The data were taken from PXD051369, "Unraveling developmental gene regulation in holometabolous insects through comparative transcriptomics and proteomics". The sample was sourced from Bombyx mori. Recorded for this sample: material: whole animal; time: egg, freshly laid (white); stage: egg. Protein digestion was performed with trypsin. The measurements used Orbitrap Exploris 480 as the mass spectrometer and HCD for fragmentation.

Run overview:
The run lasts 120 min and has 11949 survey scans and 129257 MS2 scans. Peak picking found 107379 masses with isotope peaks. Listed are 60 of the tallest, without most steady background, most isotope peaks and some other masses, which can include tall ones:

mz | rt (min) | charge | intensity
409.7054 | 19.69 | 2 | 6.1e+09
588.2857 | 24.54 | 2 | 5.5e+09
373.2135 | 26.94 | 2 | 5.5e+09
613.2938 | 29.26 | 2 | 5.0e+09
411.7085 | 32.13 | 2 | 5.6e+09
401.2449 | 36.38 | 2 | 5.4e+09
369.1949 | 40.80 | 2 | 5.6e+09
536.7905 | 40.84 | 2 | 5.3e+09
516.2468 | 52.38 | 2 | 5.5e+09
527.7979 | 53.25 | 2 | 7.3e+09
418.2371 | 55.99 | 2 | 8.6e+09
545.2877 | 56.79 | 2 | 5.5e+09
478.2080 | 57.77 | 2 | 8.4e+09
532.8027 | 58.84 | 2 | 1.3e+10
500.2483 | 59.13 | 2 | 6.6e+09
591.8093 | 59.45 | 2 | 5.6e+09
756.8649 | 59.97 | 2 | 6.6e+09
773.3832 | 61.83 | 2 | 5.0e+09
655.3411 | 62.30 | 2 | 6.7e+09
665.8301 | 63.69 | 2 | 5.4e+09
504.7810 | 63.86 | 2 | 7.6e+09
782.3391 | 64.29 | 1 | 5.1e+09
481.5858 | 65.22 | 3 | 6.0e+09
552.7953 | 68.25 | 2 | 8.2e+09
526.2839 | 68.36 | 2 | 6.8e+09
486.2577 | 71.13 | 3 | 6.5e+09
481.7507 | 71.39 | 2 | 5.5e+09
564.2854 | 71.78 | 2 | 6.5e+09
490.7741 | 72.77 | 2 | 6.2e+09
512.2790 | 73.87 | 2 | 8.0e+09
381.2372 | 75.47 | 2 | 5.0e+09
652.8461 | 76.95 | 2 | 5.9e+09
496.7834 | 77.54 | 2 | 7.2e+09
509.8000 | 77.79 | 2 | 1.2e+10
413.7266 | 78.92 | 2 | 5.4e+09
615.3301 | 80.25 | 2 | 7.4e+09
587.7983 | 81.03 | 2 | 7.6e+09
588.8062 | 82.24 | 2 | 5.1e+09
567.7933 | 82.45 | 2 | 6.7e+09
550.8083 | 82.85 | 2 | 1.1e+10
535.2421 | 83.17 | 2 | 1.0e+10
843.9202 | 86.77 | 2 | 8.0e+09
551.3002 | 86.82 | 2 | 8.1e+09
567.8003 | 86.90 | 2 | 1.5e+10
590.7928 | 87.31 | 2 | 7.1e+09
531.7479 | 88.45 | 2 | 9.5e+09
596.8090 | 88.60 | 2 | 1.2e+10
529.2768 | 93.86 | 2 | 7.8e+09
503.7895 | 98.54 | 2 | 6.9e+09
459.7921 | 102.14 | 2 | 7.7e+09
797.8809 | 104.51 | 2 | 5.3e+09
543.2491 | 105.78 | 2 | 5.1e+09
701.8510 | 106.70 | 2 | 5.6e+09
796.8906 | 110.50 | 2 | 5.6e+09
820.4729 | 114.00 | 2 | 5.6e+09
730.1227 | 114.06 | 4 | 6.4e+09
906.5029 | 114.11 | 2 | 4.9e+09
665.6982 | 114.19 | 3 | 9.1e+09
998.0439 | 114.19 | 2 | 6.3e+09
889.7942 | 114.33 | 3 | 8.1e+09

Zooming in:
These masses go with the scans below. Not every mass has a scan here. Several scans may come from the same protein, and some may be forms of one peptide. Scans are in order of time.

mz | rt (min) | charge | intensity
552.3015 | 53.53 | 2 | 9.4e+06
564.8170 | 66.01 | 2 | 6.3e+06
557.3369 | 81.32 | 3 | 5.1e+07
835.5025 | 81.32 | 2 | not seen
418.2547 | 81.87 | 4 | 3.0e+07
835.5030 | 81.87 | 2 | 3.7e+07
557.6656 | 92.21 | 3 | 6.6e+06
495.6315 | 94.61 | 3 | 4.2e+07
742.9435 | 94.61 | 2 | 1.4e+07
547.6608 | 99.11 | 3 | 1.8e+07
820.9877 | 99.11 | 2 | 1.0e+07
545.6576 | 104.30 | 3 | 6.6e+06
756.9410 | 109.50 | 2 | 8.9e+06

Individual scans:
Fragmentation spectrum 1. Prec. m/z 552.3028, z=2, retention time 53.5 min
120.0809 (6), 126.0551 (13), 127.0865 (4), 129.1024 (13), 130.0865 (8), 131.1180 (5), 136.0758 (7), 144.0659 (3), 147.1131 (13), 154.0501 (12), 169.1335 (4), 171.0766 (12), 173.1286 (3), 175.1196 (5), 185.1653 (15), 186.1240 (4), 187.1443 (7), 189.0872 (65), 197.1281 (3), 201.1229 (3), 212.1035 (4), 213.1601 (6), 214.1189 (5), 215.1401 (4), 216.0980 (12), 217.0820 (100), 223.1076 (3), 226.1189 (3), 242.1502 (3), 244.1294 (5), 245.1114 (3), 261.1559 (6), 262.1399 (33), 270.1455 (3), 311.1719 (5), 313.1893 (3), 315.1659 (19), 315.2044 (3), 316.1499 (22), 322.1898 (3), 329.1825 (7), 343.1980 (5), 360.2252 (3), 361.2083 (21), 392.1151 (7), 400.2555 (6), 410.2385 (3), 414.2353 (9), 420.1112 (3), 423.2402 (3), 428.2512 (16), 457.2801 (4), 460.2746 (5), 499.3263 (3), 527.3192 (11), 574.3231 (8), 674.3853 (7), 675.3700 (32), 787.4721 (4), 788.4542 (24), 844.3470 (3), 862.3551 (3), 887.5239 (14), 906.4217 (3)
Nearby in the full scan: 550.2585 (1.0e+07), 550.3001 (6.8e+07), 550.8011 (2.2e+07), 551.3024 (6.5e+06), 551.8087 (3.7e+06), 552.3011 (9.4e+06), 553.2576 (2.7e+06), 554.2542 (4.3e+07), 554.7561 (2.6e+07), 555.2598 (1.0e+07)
Peak labels:
y1: 147.1131
y2: 262.1399
y3: 361.2083
y4: 460.2746
y5: 574.3231
y6: 675.3700
y7: 788.4542
y8: 887.5239
b2: 217.0820
b3: 316.1499
y1-18: 129.1024
y1-17: 130.0865
y2-18: 244.1294
y2-17: 245.1114
y3-18: 343.1980
y6-18^2: 329.1825
a2: 189.0872
int VI-28: 185.1653
int NV-28: 186.1240
int IT-28: 187.1443
int IT-18: 197.1281
int VI: 213.1601
int NV: 214.1189
int IT: 215.1401
int TN: 216.0980
int NVV: 313.1893
int TNV: 315.1659
int TNVV: 414.2353
int VITN: 428.2512
Rank 1: SEVITNVVN[Deamidated]K
Posterior probability: 95%

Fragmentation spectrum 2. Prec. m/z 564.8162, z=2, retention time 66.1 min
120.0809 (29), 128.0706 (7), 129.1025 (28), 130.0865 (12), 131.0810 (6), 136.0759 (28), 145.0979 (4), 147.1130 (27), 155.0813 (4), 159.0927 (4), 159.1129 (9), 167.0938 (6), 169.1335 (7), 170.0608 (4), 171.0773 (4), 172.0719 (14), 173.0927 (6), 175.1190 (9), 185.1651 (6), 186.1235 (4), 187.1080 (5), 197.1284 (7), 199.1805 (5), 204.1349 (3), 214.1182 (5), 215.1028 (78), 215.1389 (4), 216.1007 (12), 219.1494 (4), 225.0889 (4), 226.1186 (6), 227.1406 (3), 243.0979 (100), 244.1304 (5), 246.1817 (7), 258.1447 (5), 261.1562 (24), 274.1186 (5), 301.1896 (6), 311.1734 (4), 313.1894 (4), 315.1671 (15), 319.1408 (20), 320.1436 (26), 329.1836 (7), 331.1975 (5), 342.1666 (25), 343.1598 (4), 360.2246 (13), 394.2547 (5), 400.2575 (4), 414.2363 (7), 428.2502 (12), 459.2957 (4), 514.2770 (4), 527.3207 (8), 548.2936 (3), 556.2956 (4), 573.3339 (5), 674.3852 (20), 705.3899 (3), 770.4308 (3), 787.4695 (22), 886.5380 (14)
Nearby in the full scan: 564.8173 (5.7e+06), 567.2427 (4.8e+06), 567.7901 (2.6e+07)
Peak labels:
y1: 147.1130
y2: 261.1562
y3: 360.2246
y4: 459.2957
y5: 573.3339
y6: 674.3852
y7: 787.4695
y8: 886.5380
b2: 243.0979
b3: 342.1666
b5: 556.2956
y1-18: 129.1025
y1-17: 130.0865
y2-17: 244.1304
y6-17^2: 329.1836
b2-18: 225.0889
a2: 215.1028
int NV-28: 186.1235
int IT-18: 197.1284
int NV: 214.1182
int IT: 215.1389
int NVV: 313.1894
int TNV: 315.1671
int TNVV: 414.2363
int VITN: 428.2502
Rank 1: [Delta:H(2)C(2)]-SEVITNVVNK
Posterior probability: 85%

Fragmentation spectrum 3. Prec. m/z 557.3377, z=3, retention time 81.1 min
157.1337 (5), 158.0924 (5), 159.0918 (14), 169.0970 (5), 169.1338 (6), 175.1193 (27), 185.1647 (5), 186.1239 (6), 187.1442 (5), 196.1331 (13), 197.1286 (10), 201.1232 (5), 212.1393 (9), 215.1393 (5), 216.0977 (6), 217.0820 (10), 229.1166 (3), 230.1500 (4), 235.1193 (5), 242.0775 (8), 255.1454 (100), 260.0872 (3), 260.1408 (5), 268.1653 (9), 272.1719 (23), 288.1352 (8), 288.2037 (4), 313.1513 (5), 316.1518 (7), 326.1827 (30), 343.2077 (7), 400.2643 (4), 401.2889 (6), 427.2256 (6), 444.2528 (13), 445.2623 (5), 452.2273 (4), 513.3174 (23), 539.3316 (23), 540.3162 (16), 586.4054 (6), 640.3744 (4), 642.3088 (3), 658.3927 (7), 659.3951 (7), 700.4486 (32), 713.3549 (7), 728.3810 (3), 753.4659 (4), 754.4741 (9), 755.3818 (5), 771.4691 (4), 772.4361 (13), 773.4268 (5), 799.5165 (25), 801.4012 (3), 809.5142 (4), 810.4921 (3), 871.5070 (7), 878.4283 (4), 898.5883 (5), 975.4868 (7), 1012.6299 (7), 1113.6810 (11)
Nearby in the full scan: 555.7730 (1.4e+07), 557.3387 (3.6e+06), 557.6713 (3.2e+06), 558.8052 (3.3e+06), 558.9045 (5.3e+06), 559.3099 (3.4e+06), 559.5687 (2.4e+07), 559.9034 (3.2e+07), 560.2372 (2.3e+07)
Peak labels:
y1: 175.1193
y2: 288.2037
y3: 401.2889
y4: 586.4054
y5: 700.4486
y6: 799.5165
y6^2: 400.2643
y7: 898.5883
y8: 1012.6299
y9: 1113.6810
b4: 444.2528
y1-17: 158.0924
b4-17: 427.2256
b6-18: 640.3744
int SEV: 316.1518
Rank 1: KSEVITNVVNK[Carbamidomethyl]LIR
Posterior probability: 90%

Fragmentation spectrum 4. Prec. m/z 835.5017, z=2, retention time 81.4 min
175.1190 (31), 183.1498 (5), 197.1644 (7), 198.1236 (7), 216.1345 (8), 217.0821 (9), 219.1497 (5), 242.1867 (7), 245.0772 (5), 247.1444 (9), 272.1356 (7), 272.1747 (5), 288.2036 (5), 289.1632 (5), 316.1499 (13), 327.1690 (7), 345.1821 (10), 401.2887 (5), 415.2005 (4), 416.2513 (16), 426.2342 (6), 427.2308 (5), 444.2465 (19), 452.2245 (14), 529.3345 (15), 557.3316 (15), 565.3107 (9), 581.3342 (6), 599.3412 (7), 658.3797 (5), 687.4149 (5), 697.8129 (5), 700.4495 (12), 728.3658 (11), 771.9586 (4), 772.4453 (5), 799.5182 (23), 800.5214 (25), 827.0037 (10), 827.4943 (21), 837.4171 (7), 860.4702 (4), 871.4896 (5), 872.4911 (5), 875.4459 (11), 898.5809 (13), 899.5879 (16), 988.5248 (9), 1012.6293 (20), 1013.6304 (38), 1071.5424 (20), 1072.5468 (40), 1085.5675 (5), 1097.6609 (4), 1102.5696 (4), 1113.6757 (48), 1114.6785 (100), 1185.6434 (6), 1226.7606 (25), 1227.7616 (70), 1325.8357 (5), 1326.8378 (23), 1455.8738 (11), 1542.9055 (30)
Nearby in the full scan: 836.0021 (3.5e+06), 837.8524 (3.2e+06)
Same neutral mass as scan 3, in a different charge state and at about the same time. The peaks in common include scan 3's y1, y2, y3, y5, y6, y7, y8 and y9.
Peak labels:
y1: 175.1190
y2: 288.2036
y3: 401.2887
y5: 700.4495
y6: 799.5182
y7: 898.5809
y8: 1012.6293
y9: 1113.6757
y10: 1226.7606
y11: 1325.8357
b2: 216.1345
b4: 444.2465
b5: 557.3316
b6: 658.3797
b8: 871.4896
b2-18: 198.1236
b3-18: 327.1690
b4-18: 426.2342
a4: 416.2513
a5: 529.3345
int SEV: 316.1499
int NVVN: 427.2308
b8 isotope: 872.4911
Rank 1: KSEVITNVVNK[Carbamidomethyl]LIR
Posterior probability: 75%

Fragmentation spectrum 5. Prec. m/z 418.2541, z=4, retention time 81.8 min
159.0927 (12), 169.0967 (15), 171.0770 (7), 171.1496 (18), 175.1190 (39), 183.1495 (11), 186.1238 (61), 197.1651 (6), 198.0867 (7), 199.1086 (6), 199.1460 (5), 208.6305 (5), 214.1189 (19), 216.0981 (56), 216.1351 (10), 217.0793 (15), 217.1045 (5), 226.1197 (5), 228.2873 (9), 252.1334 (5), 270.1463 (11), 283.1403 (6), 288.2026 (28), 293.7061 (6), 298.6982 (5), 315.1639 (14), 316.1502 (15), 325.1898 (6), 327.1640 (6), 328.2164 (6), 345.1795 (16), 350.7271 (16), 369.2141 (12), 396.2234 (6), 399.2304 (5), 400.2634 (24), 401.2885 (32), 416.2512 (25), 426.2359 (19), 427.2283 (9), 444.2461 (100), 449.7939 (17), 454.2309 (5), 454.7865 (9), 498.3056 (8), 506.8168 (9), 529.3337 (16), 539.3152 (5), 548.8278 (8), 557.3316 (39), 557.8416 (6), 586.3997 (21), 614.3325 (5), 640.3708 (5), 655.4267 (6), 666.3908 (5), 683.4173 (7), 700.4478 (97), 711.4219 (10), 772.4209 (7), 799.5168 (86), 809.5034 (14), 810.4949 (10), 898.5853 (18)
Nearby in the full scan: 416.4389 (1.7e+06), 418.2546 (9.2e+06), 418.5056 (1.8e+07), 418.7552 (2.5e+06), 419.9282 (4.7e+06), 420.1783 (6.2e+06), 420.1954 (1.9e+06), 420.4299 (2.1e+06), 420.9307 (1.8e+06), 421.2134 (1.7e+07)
The same neutral mass as scan 3, in a different charge state. The peaks in common include that scan's y1, y2, y3, y4, y5, y6, y6^2 and y7.
Peak labels:
y1: 175.1190
y2: 288.2026
y3: 401.2885
y4: 586.3997
y4^2: 293.7061
y5: 700.4478
y5^2: 350.7271
y6: 799.5168
y6^2: 400.2634
y7: 898.5853
y7^2: 449.7939
y8^2: 506.8168
b2: 216.1351
b3: 345.1795
b4: 444.2461
b5: 557.3316
b7: 772.4209
y5-17: 683.4173
y8-17^2: 498.3056
y9-17^2: 548.8278
b2-17: 199.1086
b3-18: 327.1640
b4-18: 426.2359
b5-18: 539.3152
b6-18: 640.3708
a4: 416.2512
a5: 529.3337
int VV-28: 171.1496
int NV-28: 186.1238
int TN-18: 198.0867
int VV: 199.1460
int NV: 214.1189
int TN: 216.0981
int SEV: 316.1502
int NVVN: 427.2283
Rank 1: KSEVITNVVNK[Carbamidomethyl]LIR
Posterior probability: 90%

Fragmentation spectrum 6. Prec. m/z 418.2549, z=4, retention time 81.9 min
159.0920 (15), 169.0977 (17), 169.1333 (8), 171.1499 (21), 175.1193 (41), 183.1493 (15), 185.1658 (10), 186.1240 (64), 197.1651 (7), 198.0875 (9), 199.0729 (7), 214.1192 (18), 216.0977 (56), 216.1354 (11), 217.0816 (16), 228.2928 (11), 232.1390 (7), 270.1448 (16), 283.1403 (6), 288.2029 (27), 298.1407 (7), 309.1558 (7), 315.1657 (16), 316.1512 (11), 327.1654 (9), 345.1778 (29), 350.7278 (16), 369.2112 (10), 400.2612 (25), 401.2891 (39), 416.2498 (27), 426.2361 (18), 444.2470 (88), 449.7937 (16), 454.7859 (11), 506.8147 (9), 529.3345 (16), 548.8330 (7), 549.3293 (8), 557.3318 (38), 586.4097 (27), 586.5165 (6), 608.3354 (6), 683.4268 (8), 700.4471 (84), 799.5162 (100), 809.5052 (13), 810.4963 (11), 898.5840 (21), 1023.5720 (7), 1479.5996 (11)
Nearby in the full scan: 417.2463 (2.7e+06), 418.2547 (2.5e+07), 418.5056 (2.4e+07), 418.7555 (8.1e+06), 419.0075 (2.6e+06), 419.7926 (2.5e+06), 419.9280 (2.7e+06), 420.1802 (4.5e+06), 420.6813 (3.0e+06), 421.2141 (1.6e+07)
The same neutral mass as scan 3, in a different charge state. The peaks in common include scan 3's y1, y2, y3, y4, y5, y6, y6^2 and y7.
Peak labels:
y1: 175.1193
y2: 288.2029
y3: 401.2891
y4: 586.4097
y5: 700.4471
y5^2: 350.7278
y6: 799.5162
y6^2: 400.2612
y7: 898.5840
y7^2: 449.7937
y8^2: 506.8147
b2: 216.1354
b3: 345.1778
b4: 444.2470
b5: 557.3318
y5-17: 683.4268
y9-17^2: 548.8330
b3-18: 327.1654
b4-18: 426.2361
a4: 416.2498
a5: 529.3345
int NV-28: 186.1240
int TN-18: 198.0875
int SE-18: 199.0729
int NV: 214.1192
int TN: 216.0977
int SE: 217.0816
int SEV-18: 298.1407
int TNV: 315.1657
int SEV: 316.1512
Rank 1: KSEVITNVVNK[Carbamidomethyl]LIR
Posterior probability: 90%

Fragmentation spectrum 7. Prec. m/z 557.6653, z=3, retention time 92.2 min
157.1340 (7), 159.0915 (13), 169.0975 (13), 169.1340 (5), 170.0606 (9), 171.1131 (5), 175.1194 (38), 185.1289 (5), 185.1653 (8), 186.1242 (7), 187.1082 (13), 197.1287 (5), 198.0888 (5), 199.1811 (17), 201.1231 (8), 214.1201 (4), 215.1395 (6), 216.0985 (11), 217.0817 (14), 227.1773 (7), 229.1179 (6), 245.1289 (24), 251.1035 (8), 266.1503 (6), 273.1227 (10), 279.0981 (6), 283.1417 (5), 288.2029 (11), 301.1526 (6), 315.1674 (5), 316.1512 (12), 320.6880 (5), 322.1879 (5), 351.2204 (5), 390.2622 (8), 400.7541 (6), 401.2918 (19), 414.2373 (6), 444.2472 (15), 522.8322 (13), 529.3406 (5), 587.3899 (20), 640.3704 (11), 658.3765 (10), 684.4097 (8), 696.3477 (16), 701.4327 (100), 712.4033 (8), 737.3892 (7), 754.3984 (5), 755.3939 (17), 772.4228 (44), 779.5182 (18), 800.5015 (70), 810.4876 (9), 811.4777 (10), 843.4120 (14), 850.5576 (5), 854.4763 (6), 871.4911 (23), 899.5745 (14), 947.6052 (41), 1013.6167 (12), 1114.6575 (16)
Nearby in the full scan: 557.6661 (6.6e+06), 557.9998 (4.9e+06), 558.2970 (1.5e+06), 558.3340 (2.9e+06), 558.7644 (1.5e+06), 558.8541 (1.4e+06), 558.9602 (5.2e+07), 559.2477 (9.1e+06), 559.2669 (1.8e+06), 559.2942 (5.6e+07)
Relative to scan 3, this peptide measures about 0.98 Da heavier. Recurring here: scan 3's b4, y1, y2 and y3. Moved by the same mass, divided by the ion's charge: that scan's y4 to 587.3899, y5 to 701.4327, y6 to 800.5015, y6^2 to 400.7541, y7 to 899.5745.
Peak labels:
y1: 175.1194
y2: 288.2029
y3: 401.2918
y4: 587.3899
y5: 701.4327
y5^2: 351.2204
y6: 800.5015
y6^2: 400.7541
y7: 899.5745
y8: 1013.6167
y9: 1114.6575
b4: 444.2472
b6: 658.3765
b7: 772.4228
b8: 871.4911
y5-17: 684.4097
b6-18: 640.3704
b6-18^2: 320.6880
b7-17: 755.3939
int NV-28: 186.1242
int IT-18: 197.1287
int TN-18: 198.0888
int LI-28: 199.1811
int EV-28: 201.1231
int NV: 214.1201
int IT: 215.1395
int TN: 216.0985
int SE: 217.0817
int LI: 227.1773
int EV: 229.1179
int NK[Carboxymethyl]: 301.1526
int TNV: 315.1674
int SEV: 316.1512
int NK[Carboxymethyl]L: 414.2373
Rank 1: KSEVITNVVNK[Carboxymethyl]LIR
Posterior probability: 75%

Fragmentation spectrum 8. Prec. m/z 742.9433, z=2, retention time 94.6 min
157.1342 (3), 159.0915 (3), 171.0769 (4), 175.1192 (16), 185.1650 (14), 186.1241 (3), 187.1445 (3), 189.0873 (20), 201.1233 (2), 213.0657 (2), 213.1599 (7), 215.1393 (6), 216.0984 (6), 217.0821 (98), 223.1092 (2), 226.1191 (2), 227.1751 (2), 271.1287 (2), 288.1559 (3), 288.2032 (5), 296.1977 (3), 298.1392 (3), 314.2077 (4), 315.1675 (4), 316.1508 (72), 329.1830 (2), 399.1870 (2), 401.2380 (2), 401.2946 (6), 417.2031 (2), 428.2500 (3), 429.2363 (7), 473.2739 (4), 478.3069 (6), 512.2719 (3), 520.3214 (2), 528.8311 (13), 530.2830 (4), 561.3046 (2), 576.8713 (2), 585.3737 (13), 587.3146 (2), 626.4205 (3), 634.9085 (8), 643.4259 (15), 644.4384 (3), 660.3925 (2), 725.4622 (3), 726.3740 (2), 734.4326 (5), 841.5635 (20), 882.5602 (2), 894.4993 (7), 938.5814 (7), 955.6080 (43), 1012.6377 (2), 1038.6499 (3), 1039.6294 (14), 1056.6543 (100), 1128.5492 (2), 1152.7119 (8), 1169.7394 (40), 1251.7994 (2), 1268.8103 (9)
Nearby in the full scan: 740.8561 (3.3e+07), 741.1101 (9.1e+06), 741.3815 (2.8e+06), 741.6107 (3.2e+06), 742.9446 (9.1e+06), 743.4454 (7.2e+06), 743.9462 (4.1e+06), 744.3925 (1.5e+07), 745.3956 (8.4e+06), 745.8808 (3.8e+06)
Compared with scan 1, this peptide measures about 381.28 Da heavier. The peaks in common include that scan's b2 and b3. Moved by the same mass: scan 1's y2 to 643.4259 (y5 here), y4 to 841.5635 (y7 here), y5 to 955.6080 (y8 here), y6 to 1056.6543 (y9 here), y7 to 1169.7394 (y10 here).
Peak labels:
y1: 175.1192
y2: 288.2032
y5: 643.4259
y7: 841.5635
y8: 955.6080
y8^2: 478.3069
y9: 1056.6543
y9^2: 528.8311
y10: 1169.7394
y10^2: 585.3737
y11: 1268.8103
y11^2: 634.9085
b2: 217.0821
b3: 316.1508
b4: 429.2363
b5: 530.2830
y6-17: 725.4622
y8-17: 938.5814
y9-18: 1038.6499
y9-17: 1039.6294
y9-17^2: 520.3214
y10-17: 1152.7119
b3-18: 298.1392
b5-18: 512.2719
b7-17: 726.3740
a2: 189.0873
a3: 288.1559
a4: 401.2380
parent-17^2: 734.4326
int VI-28: 185.1650
int IT-28: 187.1445
int VI: 213.1599
int IT: 215.1393
int TN: 216.0984
int LI: 227.1751
int VIT-18: 296.1977
int VIT: 314.2077
int TNV: 315.1675
int ITN: 329.1830
int VITN: 428.2500
Rank 1: SEVITNVVNKLIR
Posterior probability: 99%

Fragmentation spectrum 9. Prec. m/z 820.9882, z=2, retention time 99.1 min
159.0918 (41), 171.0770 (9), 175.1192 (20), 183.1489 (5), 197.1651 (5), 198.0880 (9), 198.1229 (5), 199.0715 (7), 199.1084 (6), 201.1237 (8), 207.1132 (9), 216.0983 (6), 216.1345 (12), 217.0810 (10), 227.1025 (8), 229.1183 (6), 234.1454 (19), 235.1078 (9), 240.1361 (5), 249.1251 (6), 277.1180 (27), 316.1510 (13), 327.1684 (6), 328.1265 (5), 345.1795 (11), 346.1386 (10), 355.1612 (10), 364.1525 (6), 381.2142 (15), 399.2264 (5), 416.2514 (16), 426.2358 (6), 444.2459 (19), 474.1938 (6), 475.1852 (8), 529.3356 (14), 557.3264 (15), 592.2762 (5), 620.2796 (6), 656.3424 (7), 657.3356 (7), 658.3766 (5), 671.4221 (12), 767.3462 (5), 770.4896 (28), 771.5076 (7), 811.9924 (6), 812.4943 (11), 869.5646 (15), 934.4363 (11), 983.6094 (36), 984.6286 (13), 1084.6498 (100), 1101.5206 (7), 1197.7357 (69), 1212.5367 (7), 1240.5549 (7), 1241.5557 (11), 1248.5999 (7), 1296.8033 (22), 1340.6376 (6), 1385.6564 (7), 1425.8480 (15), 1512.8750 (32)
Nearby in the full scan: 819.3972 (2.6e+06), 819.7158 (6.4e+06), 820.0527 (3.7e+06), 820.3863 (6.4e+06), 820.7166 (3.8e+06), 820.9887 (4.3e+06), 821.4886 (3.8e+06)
Against scan 5, the neutral mass is about 29.03 Da lighter. Recurring here: scan 5's b2, b3, b4, b5 and y1. Shifted by that mass: scan 5's y5 to 671.4221, y6 to 770.4896, y7 to 869.5646.
Peak labels:
y1: 175.1192
y5: 671.4221
y6: 770.4896
y7: 869.5646
y8: 983.6094
y9: 1084.6498
y10: 1197.7357
y11: 1296.8033
y12: 1425.8480
y13: 1512.8750
b2: 216.1345
b3: 345.1795
b4: 444.2459
b5: 557.3264
b6: 658.3766
b2-18: 198.1229
b2-17: 199.1084
b3-18: 327.1684
b4-18: 426.2358
a4: 416.2514
a5: 529.3356
parent-18^2: 811.9924
int TN-18: 198.0880
int SE-18: 199.0715
int EV-28: 201.1237
int TN: 216.0983
int SE: 217.0810
int EV: 229.1183
int SEV: 316.1510
parent-18^2 isotope: 812.4943
Rank 1: KSEVITNVVNK[Formyl]LIR
Posterior probability: 90%

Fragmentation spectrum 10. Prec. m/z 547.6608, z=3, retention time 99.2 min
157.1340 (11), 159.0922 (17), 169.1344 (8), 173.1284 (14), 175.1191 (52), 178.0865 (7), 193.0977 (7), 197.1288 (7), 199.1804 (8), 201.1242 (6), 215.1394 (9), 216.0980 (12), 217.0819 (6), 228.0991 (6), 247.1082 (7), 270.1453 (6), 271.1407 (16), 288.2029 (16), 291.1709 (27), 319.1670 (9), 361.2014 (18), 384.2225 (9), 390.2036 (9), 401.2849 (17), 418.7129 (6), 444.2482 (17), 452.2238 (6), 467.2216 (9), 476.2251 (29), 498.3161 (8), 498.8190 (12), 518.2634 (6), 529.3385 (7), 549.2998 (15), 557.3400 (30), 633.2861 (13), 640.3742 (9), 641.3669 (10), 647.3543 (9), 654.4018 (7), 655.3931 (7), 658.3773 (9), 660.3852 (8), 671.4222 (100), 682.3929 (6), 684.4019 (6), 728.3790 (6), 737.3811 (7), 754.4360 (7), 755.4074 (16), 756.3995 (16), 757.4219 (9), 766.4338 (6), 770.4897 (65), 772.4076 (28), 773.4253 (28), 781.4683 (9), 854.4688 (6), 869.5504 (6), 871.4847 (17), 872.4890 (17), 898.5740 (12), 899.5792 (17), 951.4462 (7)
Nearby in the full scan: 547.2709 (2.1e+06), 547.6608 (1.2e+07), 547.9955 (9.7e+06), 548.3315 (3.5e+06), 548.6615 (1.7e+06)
The same neutral mass as scan 9, at another charge and at about the same time. Shared peaks include scan 9's b4, b5, b6, y1, y5, y6 and y7.
Peak labels:
y1: 175.1191
y2: 288.2029
y3: 401.2849
y5: 671.4222
y6: 770.4897
y7: 869.5504
b4: 444.2482
b5: 557.3400
b6: 658.3773
b7: 772.4076
b8: 871.4847
y5-17: 654.4018
b6-18: 640.3742
b7-17: 755.4074
b8-17: 854.4688
a5: 529.3385
int IT-18: 197.1288
int IT: 215.1394
int TN: 216.0980
int SE: 217.0819
int NK[Formyl]: 271.1407
int NK[Formyl]L: 384.2225
b8 isotope: 872.4890
Rank 1: KSEVITNVVNK[Formyl]LIR
Posterior probability: 90%

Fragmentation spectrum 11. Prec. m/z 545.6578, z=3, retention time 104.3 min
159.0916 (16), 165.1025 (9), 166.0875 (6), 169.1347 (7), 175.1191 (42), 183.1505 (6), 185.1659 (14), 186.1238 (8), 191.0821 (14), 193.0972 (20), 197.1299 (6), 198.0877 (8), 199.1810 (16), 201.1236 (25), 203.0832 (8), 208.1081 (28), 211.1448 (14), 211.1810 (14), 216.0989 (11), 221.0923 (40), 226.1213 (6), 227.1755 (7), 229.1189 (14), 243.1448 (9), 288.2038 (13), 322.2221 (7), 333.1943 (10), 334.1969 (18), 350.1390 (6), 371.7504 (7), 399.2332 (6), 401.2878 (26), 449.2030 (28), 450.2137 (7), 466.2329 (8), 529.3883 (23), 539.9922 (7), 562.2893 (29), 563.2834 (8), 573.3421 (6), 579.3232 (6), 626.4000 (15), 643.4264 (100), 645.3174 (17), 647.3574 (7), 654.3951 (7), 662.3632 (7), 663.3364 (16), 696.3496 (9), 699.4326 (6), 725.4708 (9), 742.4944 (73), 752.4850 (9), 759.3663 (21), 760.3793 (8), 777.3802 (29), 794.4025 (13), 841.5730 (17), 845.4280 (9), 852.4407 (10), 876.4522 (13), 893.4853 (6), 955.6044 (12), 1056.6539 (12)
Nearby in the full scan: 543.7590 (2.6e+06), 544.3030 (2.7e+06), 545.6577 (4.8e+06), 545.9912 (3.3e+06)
Against scan 5, this peptide measures about 35.04 Da lighter. Shared peaks include that scan's y1, y2 and y3.
Peak labels:
y1: 175.1191
y2: 288.2038
y3: 401.2878
y4: 529.3883
y5: 643.4264
y6: 742.4944
y6^2: 371.7504
y8: 955.6044
y9: 1056.6539
b4: 466.2329
b7: 794.4025
y5-17: 626.4000
y6-17: 725.4708
b4-17: 449.2030
b5-17: 562.2893
b6-17: 663.3364
b7-17: 777.3802
b8-17: 876.4522
int TN-18: 198.0877
int LI-28: 199.1810
int TN: 216.0989
int LI: 227.1755
int NK: 243.1448
Rank 1: KSEVITNVVNKLIR with a sodium ion in place of a proton (+21.982 Da) (unlocalised)
Posterior probability: 90%

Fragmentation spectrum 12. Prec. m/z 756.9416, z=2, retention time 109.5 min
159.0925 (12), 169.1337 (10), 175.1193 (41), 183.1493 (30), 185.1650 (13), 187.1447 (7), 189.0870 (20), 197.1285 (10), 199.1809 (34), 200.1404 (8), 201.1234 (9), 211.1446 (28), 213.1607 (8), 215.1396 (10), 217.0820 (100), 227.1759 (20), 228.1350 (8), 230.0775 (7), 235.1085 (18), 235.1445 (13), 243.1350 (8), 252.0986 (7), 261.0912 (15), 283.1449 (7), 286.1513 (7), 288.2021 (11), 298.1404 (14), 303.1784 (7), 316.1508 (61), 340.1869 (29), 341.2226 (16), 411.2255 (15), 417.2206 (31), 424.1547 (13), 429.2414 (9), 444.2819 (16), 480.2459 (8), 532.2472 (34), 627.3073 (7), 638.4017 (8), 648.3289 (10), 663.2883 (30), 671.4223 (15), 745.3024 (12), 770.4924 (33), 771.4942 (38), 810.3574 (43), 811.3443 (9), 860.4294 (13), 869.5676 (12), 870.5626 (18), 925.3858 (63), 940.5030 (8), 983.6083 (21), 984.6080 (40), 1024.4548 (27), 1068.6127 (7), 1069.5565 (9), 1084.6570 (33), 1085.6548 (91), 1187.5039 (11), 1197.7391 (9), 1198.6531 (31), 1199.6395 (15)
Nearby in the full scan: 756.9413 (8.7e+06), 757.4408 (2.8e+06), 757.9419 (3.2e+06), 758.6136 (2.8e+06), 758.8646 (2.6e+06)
Relative to scan 8, the neutral mass is about 28.00 Da heavier. The peaks in common include that scan's b2, b3, b4, y1 and y2. Shifted by that mass: that scan's y5 to 671.4223, y7 to 869.5676, y8 to 983.6083, y9 to 1084.6570, y10 to 1197.7391.
Peak labels:
y1: 175.1193
y2: 288.2021
y5: 671.4223
y6: 770.4924
y7: 869.5676
y8: 983.6083
y9: 1084.6570
y10: 1197.7391
b2: 217.0820
b3: 316.1508
b4: 429.2414
b3-18: 298.1404
b4-18: 411.2255
b6-17: 627.3073
a2: 189.0870
Rank 1: SEVITNVVNK[Formyl]LIR
Posterior probability: 90%

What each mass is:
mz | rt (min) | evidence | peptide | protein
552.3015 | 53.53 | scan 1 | SEVITNVVN[Deamidated]K | LP3 (or a close relative)
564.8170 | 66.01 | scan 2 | [Delta:H(2)C(2)]-SEVITNVVNK | LP3 (or a close relative)
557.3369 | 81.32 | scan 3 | KSEVITNVVNK[Carbamidomethyl]LIR | LP3 (or a close relative)
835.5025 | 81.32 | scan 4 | KSEVITNVVNK[Carbamidomethyl]LIR (uncertain) | LP3 (or a close relative), if the peptide is right
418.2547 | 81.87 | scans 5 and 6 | KSEVITNVVNK[Carbamidomethyl]LIR | LP3 (or a close relative)
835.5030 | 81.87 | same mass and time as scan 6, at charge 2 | KSEVITNVVNK[Carbamidomethyl]LIR | LP3 (or a close relative)
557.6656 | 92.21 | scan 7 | KSEVITNVVNK[Carboxymethyl]LIR (uncertain) | LP3 (or a close relative), if the peptide is right
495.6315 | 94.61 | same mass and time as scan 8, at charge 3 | SEVITNVVNKLIR | LP3 (or a close relative)
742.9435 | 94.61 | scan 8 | SEVITNVVNKLIR | LP3 (or a close relative)
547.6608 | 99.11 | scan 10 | KSEVITNVVNK[Formyl]LIR | LP3 (or a close relative)
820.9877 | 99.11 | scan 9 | KSEVITNVVNK[Formyl]LIR | LP3 (or a close relative)
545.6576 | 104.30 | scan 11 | KSEVITNVVNKLIR + a sodium ion in place of a proton (+21.982 Da) (site open) | LP3 (or a close relative)
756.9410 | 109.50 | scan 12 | SEVITNVVNK[Formyl]LIR | LP3 (or a close relative)

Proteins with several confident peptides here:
- Scans 1, 2, 3, 5, 6, 8, 9, 10, 11 and 12: 3 peptides of Low molecular mass lipoprotein 3 (LP3, Q00802). These scans cover residues 55-68 of its 256 residues. Each could also come from a close relative. Scans 4 and 7 may belong here too.